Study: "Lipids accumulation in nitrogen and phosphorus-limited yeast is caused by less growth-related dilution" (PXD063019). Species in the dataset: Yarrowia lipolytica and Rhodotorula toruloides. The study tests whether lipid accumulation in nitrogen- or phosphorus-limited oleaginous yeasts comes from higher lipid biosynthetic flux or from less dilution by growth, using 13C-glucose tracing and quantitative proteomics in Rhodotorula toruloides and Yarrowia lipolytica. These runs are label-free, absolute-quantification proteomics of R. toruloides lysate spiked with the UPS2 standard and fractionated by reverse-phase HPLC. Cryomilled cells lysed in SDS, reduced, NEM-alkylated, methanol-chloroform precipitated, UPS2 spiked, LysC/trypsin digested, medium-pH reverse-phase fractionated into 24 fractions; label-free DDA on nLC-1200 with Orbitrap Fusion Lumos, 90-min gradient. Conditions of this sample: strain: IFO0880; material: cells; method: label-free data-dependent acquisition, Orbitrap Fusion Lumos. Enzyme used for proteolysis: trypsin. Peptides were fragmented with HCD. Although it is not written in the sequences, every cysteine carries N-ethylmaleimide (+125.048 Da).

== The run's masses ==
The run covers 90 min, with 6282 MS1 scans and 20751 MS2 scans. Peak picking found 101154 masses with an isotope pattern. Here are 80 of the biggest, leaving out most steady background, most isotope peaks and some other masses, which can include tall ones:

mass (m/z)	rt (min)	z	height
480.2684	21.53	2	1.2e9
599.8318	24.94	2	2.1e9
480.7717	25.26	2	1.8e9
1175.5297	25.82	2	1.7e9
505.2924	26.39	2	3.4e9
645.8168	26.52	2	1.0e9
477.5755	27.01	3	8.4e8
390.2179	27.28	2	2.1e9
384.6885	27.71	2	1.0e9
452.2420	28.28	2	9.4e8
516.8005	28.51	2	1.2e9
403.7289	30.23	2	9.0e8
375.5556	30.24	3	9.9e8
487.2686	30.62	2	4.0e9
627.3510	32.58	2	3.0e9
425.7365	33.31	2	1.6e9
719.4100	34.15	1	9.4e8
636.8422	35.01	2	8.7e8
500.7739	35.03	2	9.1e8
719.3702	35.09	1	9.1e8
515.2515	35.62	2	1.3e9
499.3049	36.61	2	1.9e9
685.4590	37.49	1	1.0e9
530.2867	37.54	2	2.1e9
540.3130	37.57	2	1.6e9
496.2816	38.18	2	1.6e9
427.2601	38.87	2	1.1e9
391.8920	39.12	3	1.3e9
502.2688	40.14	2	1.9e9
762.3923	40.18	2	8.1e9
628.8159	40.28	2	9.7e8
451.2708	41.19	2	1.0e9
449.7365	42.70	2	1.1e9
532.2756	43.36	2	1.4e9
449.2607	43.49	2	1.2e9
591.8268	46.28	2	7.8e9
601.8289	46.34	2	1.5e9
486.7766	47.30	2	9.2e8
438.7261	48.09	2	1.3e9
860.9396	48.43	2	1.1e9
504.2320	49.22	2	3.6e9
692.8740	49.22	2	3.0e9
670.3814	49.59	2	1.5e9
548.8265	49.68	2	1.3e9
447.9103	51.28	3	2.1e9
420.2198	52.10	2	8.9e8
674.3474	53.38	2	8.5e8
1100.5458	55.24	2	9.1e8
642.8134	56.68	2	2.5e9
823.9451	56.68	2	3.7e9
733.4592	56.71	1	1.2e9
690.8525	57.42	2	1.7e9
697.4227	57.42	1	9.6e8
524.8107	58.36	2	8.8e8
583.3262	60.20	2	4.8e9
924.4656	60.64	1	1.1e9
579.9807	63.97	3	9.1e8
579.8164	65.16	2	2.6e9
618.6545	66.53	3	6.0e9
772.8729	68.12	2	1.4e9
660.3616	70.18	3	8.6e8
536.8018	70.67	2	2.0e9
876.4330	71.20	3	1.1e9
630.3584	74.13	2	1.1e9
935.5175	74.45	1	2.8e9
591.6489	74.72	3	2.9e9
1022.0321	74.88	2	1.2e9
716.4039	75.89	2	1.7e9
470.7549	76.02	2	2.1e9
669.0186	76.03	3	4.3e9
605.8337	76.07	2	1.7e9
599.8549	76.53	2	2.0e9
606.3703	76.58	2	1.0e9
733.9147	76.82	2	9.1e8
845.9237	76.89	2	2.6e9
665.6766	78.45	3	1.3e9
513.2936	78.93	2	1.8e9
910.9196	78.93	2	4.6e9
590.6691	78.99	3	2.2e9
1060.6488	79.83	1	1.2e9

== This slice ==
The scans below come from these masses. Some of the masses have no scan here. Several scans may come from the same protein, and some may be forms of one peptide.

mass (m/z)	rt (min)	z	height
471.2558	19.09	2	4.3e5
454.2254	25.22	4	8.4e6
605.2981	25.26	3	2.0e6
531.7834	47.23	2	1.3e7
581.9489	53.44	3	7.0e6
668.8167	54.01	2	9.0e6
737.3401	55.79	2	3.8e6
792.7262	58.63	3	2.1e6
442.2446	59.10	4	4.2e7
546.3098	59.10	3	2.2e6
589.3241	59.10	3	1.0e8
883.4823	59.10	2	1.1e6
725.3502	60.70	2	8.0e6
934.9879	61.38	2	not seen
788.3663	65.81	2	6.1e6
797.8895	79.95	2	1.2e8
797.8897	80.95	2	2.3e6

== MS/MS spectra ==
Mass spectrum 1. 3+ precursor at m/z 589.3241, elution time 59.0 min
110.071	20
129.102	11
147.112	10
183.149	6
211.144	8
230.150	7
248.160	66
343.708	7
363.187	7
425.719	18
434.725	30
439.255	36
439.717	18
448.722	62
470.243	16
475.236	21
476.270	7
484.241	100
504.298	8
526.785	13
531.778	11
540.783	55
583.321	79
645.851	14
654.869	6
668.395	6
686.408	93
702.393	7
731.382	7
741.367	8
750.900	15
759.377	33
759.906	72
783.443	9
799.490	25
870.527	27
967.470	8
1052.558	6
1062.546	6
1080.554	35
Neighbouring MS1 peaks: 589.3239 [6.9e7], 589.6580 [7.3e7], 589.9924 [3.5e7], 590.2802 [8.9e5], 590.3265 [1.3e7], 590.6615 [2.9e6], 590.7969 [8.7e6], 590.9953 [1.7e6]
Candidate: EATRPGFHALPLLDTK - 0.99
Identified fragments: 110.071 immonium H, 129.102 y1-H2O, 147.112 y1, 183.149 internal LP-CO, 211.144 internal LP, 230.150 y2-H2O, 248.160 y2, 343.708 y6^2, 363.187 y3, 439.255 internal PLLD, 439.717 b8-H2O^2, 448.722 b8^2, 475.236 b9-H2O^2, 476.270 y4, 484.241 b9^2, 504.298 y9^2, 531.778 b10-H2O^2, 540.783 b10^2, 583.321 prec-H2O^3, 645.851 b12^2, 654.869 y12^2, 668.395 y6-H2O, 686.408 y6, 702.393 b13^2, 731.382 a7, 741.367 b7-H2O, 750.900 b14-H2O^2, 759.377 b7, 759.906 b14^2, 783.443 y14^2, 799.490 y7, 870.527 y8, 967.470 b9, 1052.558 a10, 1062.546 b10-H2O, 1080.554 b10

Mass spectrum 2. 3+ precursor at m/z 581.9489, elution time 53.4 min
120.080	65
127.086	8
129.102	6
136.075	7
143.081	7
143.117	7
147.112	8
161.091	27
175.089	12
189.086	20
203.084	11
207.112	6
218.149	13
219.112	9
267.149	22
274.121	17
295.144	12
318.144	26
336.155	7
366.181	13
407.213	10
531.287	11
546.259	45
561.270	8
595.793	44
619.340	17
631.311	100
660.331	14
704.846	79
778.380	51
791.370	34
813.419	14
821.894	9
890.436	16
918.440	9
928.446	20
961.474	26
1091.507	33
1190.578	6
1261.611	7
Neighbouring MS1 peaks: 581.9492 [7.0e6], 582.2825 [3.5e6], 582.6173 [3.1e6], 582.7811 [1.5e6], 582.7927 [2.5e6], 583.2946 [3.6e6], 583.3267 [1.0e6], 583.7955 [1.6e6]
Candidate: TSFFAVYDGHGGSTVAK - 0.99
Identified fragments: 120.080 immonium F, 129.102 y1-H2O, 136.075 immonium Y, 147.112 y1, 161.091 a2, 189.086 b2, 218.149 y2, 219.112 internal FA, 267.149 internal FF-CO, 295.144 internal FF, 318.144 b3-H2O, 336.155 b3, 366.181 internal FFA, 407.213 y9^2, 546.259 y11^2, 595.793 y12^2, 619.340 y7, 631.311 y13^2, 704.846 y14^2, 778.380 y15^2, 813.419 y9, 821.894 y16^2, 928.446 y10, 1091.507 y11, 1190.578 y12, 1261.611 y13

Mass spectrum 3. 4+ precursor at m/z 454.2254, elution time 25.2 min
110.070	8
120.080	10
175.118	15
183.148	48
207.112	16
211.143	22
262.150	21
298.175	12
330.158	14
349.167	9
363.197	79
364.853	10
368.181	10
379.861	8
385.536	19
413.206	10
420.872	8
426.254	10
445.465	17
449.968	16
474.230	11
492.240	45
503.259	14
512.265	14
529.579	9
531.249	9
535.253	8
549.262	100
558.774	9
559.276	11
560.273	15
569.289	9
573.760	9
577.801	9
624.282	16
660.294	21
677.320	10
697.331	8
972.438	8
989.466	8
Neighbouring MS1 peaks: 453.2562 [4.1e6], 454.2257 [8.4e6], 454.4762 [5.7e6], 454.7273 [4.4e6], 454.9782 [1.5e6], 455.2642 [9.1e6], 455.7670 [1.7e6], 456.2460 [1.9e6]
Candidate: PLSFDHKPTNQGETSR - 0.99
Identified fragments: 110.070 immonium H, 120.080 immonium F, 175.118 y1, 183.148 a2, 211.143 b2, 262.150 y2, 298.175 b3, 330.158 y6-H2O^2, 349.167 b6^2, 363.197 y3, 379.861 b10^3, 449.968 prec-NH3^4, 474.230 y4-H2O, 492.240 y4, 503.259 b9-H2O^2, 512.265 b9^2, 531.249 y5-H2O, 535.253 y14^3, 549.262 y5, 559.276 y10^2, 560.273 b5, 569.289 b10^2, 660.294 y6-NH3, 677.320 y6, 697.331 b6, 972.438 y9-NH3, 989.466 y9

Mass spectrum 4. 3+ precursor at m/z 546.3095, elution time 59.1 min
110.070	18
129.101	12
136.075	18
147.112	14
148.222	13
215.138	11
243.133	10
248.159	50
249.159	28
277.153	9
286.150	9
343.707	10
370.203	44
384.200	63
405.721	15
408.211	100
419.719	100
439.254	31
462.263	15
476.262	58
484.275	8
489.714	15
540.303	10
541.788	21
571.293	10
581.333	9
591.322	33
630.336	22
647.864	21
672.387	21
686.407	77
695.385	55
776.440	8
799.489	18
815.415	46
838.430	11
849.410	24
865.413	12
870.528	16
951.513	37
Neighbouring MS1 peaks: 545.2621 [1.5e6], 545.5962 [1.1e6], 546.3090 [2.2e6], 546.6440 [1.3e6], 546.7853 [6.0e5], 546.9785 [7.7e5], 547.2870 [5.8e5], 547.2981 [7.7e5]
Compared with scan 1, the neutral mass is about 129.04 Da lighter. The two peak together, so the shorter may have broken off the longer in the ion source. The peaks in common include that scan's y1, y2, y6, y6^2, y7 and y8. Shifted by that mass, divided by the ion's charge: that scan's b7 to 630.336 (b6 here), b8^2 to 384.200 (b7^2 here), b9 to 838.430 (b8 here), b9^2 to 419.719 (b8^2 here), b10 to 951.513 (b9 here).
Candidate: ATRPGFHALPLLDTK - 0.99
Identified fragments: 110.070 immonium H, 129.101 y1-H2O, 147.112 y1, 248.159 y2, 343.707 y6^2, 384.200 b7^2, 419.719 b8^2, 439.254 internal PLLD, 540.303 prec-H2O^3, 581.333 b11^2, 630.336 b6, 686.407 y6, 695.385 b13^2, 799.489 y7, 838.430 b8, 870.528 y8, 951.513 b9

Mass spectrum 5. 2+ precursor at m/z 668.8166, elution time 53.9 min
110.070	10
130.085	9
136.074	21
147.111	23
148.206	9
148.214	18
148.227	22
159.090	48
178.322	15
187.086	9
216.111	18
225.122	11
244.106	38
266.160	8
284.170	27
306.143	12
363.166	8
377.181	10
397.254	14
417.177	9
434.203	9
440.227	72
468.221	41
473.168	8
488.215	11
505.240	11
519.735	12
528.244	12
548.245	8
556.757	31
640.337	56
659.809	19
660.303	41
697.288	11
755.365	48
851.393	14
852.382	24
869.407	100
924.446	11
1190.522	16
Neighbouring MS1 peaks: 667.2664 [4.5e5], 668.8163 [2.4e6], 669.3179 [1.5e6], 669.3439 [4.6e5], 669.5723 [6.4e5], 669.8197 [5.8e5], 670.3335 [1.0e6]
Candidate: [Gln->pyro-Glu]-QLGWNDGGELHK - 0.99
Identified fragments: 110.070 immonium H, 130.085 y1-NH3, 147.111 y1, 159.090 immonium W, 216.111 internal GW-CO, 225.122 b2, 244.106 internal GW, 266.160 y2-H2O, 284.170 y2, 397.254 y3, 440.227 a4, 468.221 b4, 519.735 y9-NH3^2, 528.244 y9^2, 548.245 y10-NH3^2, 556.757 y10^2, 640.337 y6, 659.809 prec-H2O^2, 660.303 prec-NH3^2, 697.288 b6, 755.365 y7, 851.393 y8-H2O, 852.382 y8-NH3, 869.407 y8, 1190.522 b11

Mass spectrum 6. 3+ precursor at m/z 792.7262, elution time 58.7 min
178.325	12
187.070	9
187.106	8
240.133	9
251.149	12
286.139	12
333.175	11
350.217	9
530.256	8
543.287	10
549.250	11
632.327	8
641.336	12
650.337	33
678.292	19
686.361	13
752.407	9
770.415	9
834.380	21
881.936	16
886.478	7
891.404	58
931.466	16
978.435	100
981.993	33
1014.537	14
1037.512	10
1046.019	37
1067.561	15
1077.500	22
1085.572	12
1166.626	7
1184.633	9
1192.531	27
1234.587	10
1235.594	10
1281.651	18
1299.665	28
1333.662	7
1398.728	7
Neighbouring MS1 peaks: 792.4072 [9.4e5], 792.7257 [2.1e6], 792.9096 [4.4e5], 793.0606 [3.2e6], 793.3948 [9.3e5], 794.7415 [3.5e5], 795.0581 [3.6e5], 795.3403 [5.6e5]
Candidate: EGVQTVRPFAVDVSGGVETN[Deamidated]GEK - 0.95
Identified fragments: 187.070 b2, 187.106 internal VS, 286.139 b3, 333.175 y3, 530.256 y11-H2O^2, 543.287 b10^2, 549.250 y5, 641.336 b12-H2O^2, 650.337 b12^2, 678.292 y6, 752.407 b7-H2O, 770.415 b7, 834.380 y8, 881.936 y17^2, 891.404 y9, 931.466 y18^2, 978.435 y10, 981.993 y19^2, 1014.537 b9, 1037.512 y20-NH3^2, 1046.019 y20^2, 1067.561 b10-H2O, 1077.500 y11, 1085.572 b10, 1166.626 b11-H2O, 1184.633 b11, 1192.531 y12, 1281.651 b12-H2O, 1299.665 b12, 1398.728 b13

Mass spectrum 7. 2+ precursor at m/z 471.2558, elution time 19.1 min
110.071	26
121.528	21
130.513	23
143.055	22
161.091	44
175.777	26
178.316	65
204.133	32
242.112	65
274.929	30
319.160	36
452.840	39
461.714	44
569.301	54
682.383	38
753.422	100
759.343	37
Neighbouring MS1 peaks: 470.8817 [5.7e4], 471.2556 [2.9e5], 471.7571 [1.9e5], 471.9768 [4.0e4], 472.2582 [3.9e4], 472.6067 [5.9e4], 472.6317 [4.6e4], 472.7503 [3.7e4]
Candidate: TSAILHDGK - 0.99
Identified fragments: 110.071 immonium H, 161.091 a2, 204.133 y2, 242.112 b3-H2O, 319.160 y3, 569.301 y5, 682.383 y6, 753.422 y7

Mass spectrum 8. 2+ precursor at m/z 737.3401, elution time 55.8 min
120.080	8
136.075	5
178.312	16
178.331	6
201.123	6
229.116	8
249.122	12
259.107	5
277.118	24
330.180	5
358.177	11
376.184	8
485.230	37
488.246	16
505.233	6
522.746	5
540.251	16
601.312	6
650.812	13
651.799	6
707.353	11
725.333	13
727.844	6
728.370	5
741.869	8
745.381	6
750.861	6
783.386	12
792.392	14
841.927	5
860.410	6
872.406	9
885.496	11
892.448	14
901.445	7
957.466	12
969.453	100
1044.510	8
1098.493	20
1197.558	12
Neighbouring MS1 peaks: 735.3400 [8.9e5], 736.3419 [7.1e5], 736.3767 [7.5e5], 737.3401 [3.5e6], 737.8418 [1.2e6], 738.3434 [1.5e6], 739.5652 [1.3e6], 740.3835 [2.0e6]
Candidate: EFVEPFGQGGN[Ammonia-loss]GPR - 0.35
Identified fragments: 120.080 immonium F, 201.123 internal VE-CO, 229.116 internal VE, 249.122 a2, 259.107 b2-H2O, 277.118 b2, 358.177 b3-H2O, 376.184 b3, 485.230 y10^2, 505.233 b4, 540.251 y6, 725.333 y8, 872.406 y9, 969.453 y10, 1098.493 y11, 1197.558 y12

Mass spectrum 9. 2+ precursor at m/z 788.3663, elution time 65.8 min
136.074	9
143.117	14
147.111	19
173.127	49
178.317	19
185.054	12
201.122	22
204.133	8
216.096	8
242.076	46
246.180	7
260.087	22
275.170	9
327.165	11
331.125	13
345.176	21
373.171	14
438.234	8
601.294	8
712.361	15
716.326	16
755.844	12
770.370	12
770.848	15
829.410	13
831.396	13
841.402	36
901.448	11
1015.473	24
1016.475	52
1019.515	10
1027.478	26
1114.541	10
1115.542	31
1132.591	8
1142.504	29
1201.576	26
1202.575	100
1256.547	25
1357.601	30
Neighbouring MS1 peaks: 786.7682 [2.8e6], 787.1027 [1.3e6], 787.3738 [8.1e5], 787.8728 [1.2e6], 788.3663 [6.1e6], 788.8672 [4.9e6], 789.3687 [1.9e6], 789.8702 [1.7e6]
Candidate: DSGISVDAIDYYAGK picked at isotope +2 - 0.90
Identified fragments: 136.074 immonium Y, 147.111 y1, 185.054 b2-H2O, 204.133 y2, 242.076 b3-H2O, 260.087 b3, 275.170 y3, 345.176 a4, 373.171 b4, 438.234 y4, 601.294 y5, 716.326 y6, 829.410 y7, 1015.473 y9, 1016.475 y9 iso1, 1114.541 y10, 1115.542 y10 iso1, 1201.576 y11, 1202.575 y11 iso1

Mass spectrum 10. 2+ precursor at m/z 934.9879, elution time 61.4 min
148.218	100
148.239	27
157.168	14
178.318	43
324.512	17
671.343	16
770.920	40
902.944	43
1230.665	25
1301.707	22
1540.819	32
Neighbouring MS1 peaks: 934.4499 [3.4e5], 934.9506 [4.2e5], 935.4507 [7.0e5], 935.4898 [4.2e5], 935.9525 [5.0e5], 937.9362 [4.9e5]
Candidate: GEAAPAAAETGVEAGVTVLR - 0.60
Identified fragments: 770.920 y16^2, 1230.665 y12, 1301.707 y13, 1540.819 y16

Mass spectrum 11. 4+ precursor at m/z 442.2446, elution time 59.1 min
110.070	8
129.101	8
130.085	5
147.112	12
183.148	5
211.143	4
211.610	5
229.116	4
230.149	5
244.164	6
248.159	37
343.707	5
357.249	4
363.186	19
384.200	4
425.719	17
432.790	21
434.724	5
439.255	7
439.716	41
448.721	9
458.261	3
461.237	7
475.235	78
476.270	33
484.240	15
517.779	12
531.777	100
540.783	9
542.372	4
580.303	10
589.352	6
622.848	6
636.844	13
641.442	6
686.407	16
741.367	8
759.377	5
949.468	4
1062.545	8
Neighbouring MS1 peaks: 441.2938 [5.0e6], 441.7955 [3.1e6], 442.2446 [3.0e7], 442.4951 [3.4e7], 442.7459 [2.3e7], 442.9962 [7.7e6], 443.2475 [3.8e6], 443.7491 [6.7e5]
The same neutral mass as scan 1, at another charge and at about the same time. Shared peaks include that scan's b9^2, b10^2, y1, y2, y3, y4, y6 and y6^2.
Candidate: EATRPGFHALPLLDTK - 0.99
Identified fragments: 110.070 immonium H, 129.101 y1-H2O, 130.085 y1-NH3, 147.112 y1, 183.148 internal LP-CO, 211.143 internal LP, 229.116 internal LD, 230.149 y2-H2O, 248.159 y2, 343.707 y6^2, 363.186 y3, 439.255 internal PLLD, 439.716 b8-H2O^2, 448.721 b8^2, 458.261 y4-H2O, 475.235 b9-H2O^2, 476.270 y4, 484.240 b9^2, 531.777 b10-H2O^2, 540.783 b10^2, 580.303 b11-H2O^2, 589.352 y5, 636.844 b12-H2O^2, 686.407 y6, 741.367 b7-H2O, 759.377 b7, 949.468 b9-H2O, 1062.545 b10-H2O

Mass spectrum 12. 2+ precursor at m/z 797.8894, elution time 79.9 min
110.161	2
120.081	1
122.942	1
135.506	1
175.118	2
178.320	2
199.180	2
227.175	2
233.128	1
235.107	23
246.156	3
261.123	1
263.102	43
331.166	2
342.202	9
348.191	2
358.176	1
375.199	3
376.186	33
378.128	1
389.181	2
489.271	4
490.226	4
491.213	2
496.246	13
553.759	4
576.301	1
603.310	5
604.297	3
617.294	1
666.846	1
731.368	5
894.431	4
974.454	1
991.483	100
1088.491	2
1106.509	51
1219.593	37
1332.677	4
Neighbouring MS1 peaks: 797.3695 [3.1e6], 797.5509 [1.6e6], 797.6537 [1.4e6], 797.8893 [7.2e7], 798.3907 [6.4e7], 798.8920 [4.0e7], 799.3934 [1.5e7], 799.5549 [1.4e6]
Candidate: DFILDPYQIDEAR - 0.99
Identified fragments: 120.081 immonium F, 175.118 y1, 199.180 internal IL-CO, 227.175 internal IL, 233.128 internal PY-CO, 235.107 a2, 246.156 y2, 261.123 internal PY, 263.102 b2, 342.202 internal ILD, 348.191 a3, 358.176 b3-H2O, 375.199 y3, 376.186 b3, 389.181 internal PYQ, 489.271 b4, 490.226 y4, 496.246 y8^2, 553.759 y9^2, 576.301 a5, 603.310 y5, 604.297 b5, 617.294 internal PYQID, 666.846 y11^2, 731.368 y6, 894.431 y7, 974.454 b8-H2O, 991.483 y8, 1088.491 y9-H2O, 1106.509 y9, 1219.593 y10, 1332.677 y11

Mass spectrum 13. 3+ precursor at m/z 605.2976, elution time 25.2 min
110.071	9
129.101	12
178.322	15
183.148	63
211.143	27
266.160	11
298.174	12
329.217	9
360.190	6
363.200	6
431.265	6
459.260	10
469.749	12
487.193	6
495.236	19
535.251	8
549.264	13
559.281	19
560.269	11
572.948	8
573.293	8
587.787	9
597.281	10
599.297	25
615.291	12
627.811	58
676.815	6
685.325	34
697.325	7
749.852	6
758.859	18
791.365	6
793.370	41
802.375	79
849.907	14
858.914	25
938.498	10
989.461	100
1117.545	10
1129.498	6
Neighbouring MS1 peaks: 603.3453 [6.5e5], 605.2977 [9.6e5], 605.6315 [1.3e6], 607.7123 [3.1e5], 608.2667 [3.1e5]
The same neutral mass as scan 3, at another charge and at about the same time. The peaks in common include that scan's b3, b5, b6, y3, y5, y9, y10^2 and y14^3.
Candidate: PLSFDHKPTNQGETSR - 0.99
Identified fragments: 110.071 immonium H, 183.148 a2, 211.143 b2, 266.160 internal HK, 298.174 b3, 363.200 y3, 487.193 internal SFDH, 495.236 y9^2, 535.251 y14^3, 549.264 y5, 559.281 y10^2, 560.269 b5, 572.948 y15^3, 599.297 prec-H2O^3, 627.811 y11^2, 676.815 y12-NH3^2, 685.325 y12^2, 697.325 b6, 749.852 y13-H2O^2, 758.859 y13^2, 791.365 y7, 793.370 y14-H2O^2, 802.375 y14^2, 849.907 y15-H2O^2, 858.914 y15^2, 989.461 y9, 1117.545 y10

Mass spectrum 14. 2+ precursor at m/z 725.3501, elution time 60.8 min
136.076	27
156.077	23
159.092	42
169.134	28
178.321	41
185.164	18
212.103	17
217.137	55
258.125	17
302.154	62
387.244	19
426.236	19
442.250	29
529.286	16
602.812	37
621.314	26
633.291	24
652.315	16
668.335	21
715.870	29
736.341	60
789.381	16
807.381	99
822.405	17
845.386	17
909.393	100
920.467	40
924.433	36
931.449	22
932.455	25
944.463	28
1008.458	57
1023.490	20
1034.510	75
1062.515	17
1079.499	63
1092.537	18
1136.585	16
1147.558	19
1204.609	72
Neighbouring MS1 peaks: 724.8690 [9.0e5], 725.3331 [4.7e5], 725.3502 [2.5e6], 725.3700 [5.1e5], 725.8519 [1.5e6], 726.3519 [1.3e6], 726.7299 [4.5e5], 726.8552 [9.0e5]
Candidate: LAWAVSEM[Oxidation]QGWR - 0.90
Identified fragments: 159.092 immonium W, 442.250 b4, 633.291 y10^2, 909.393 y7, 944.463 y8-CH4SO, 1008.458 y8, 1079.499 y9

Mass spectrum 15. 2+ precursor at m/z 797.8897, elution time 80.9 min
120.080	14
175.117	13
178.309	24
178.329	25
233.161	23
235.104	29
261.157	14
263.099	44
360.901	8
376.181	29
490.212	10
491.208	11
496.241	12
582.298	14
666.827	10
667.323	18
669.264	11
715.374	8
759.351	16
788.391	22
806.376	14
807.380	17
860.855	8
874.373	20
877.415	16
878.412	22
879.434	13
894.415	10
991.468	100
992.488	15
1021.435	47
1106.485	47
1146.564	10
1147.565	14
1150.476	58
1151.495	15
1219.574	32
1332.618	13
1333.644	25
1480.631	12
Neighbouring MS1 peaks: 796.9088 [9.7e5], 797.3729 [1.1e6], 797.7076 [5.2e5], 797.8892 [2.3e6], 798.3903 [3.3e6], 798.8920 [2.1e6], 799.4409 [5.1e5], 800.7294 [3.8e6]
Same precursor as scan 12. Recurring here: that scan's b2, b3, y1, y7, y8, y8^2, y9 and y10.
Candidate: DFILDPYQIDEAR - 0.99
Identified fragments: 120.080 immonium F, 175.117 y1, 235.104 a2, 263.099 b2, 376.181 b3, 490.212 y4, 496.241 y8^2, 666.827 y11^2, 894.415 y7, 991.468 y8, 1106.485 y9, 1219.574 y10

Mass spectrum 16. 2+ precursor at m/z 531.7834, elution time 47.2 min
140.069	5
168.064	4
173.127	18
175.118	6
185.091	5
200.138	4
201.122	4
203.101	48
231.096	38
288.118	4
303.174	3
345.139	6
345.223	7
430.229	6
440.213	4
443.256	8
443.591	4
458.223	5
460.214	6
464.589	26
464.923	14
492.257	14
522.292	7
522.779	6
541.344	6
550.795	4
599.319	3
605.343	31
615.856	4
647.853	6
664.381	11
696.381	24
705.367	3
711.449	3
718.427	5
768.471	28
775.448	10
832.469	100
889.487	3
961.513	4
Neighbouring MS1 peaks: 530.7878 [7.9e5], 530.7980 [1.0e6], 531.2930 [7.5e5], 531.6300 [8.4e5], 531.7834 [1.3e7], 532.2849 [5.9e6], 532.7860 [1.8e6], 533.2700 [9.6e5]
Candidate: TEGGIIM[Oxidation]GLR - 0.99
Identified fragments: 175.118 y1, 203.101 a2, 231.096 b2, 288.118 b3, 303.174 y5^2, 345.139 b4, 345.223 y3, 430.229 a5, 440.213 b5-H2O, 458.223 b5, 492.257 y4, 522.779 prec-H2O^2, 541.344 y5-CH4SO, 605.343 y5, 711.449 y7-CH4SO, 718.427 y6, 768.471 y8-CH4SO, 775.448 y7, 832.469 y8, 961.513 y9

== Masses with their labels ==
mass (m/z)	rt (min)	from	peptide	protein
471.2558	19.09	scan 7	TSAILHDGK	Anthranilate synthase component 2 (A0A0K3CH60)
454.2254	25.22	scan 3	PLSFDHKPTNQGETSR	protein-serine/threonine phosphatase (A0A2S9ZYL7)
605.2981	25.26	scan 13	PLSFDHKPTNQGETSR	protein-serine/threonine phosphatase (A0A2S9ZYL7)
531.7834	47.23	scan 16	TEGGIIM[Oxidation]GLR	Anthranilate synthase component 2 (A0A0K3CH60)
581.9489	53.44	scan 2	TSFFAVYDGHGGSTVAK	protein-serine/threonine phosphatase (A0A2S9ZYL7)
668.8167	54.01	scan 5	[Gln->pyro-Glu]-QLGWNDGGELHK	DNA polymerase epsilon subunit D (A0A2T0AF65)
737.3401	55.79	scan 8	EFVEPFGQGGN[Ammonia-loss]GPR (only a guess)	protein-serine/threonine phosphatase (A0A2S9ZYL7), if the peptide is right
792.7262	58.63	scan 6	EGVQTVRPFAVDVSGGVETN[Deamidated]GEK	Anthranilate synthase component 2 (A0A0K3CH60)
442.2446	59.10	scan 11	EATRPGFHALPLLDTK	Anthranilate synthase component 2 (A0A0K3CH60)
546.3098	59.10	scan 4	ATRPGFHALPLLDTK	Anthranilate synthase component 2 (A0A0K3CH60)
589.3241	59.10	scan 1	EATRPGFHALPLLDTK	Anthranilate synthase component 2 (A0A0K3CH60)
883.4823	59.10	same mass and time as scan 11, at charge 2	EATRPGFHALPLLDTK	Anthranilate synthase component 2 (A0A0K3CH60)
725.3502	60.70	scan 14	LAWAVSEM[Oxidation]QGWR	protein-serine/threonine phosphatase (A0A2S9ZYL7)
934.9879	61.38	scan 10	GEAAPAAAETGVEAGVTVLR (uncertain)	DNA polymerase epsilon subunit D (A0A2T0AF65), if the peptide is right
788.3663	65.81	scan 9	DSGISVDAIDYYAGK picked at isotope +2	Anthranilate synthase component 2 (A0A0K3CH60)
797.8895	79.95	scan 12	DFILDPYQIDEAR	Anthranilate synthase component 2 (A0A0K3CH60)
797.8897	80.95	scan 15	DFILDPYQIDEAR	Anthranilate synthase component 2 (A0A0K3CH60)

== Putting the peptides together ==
- Scans 1, 4, 6, 7, 9, 11, 12, 15 and 16: 7 peptides of Anthranilate synthase component 2 (FGENESH: predicted gene_9.261, A0A0K3CH60). These scans cover residues 96-110, 142-150, 185-194, 399-411, 738-753 and 804-826 of its 841 residues.
- Scans 2, 3, 13 and 14: 3 peptides of protein-serine/threonine phosphatase (AAT19DRAFT_10999, A0A2S9ZYL7). These scans cover residues 57-68, 90-106 and 188-203 of its 498 residues. Scan 8 may belong here too.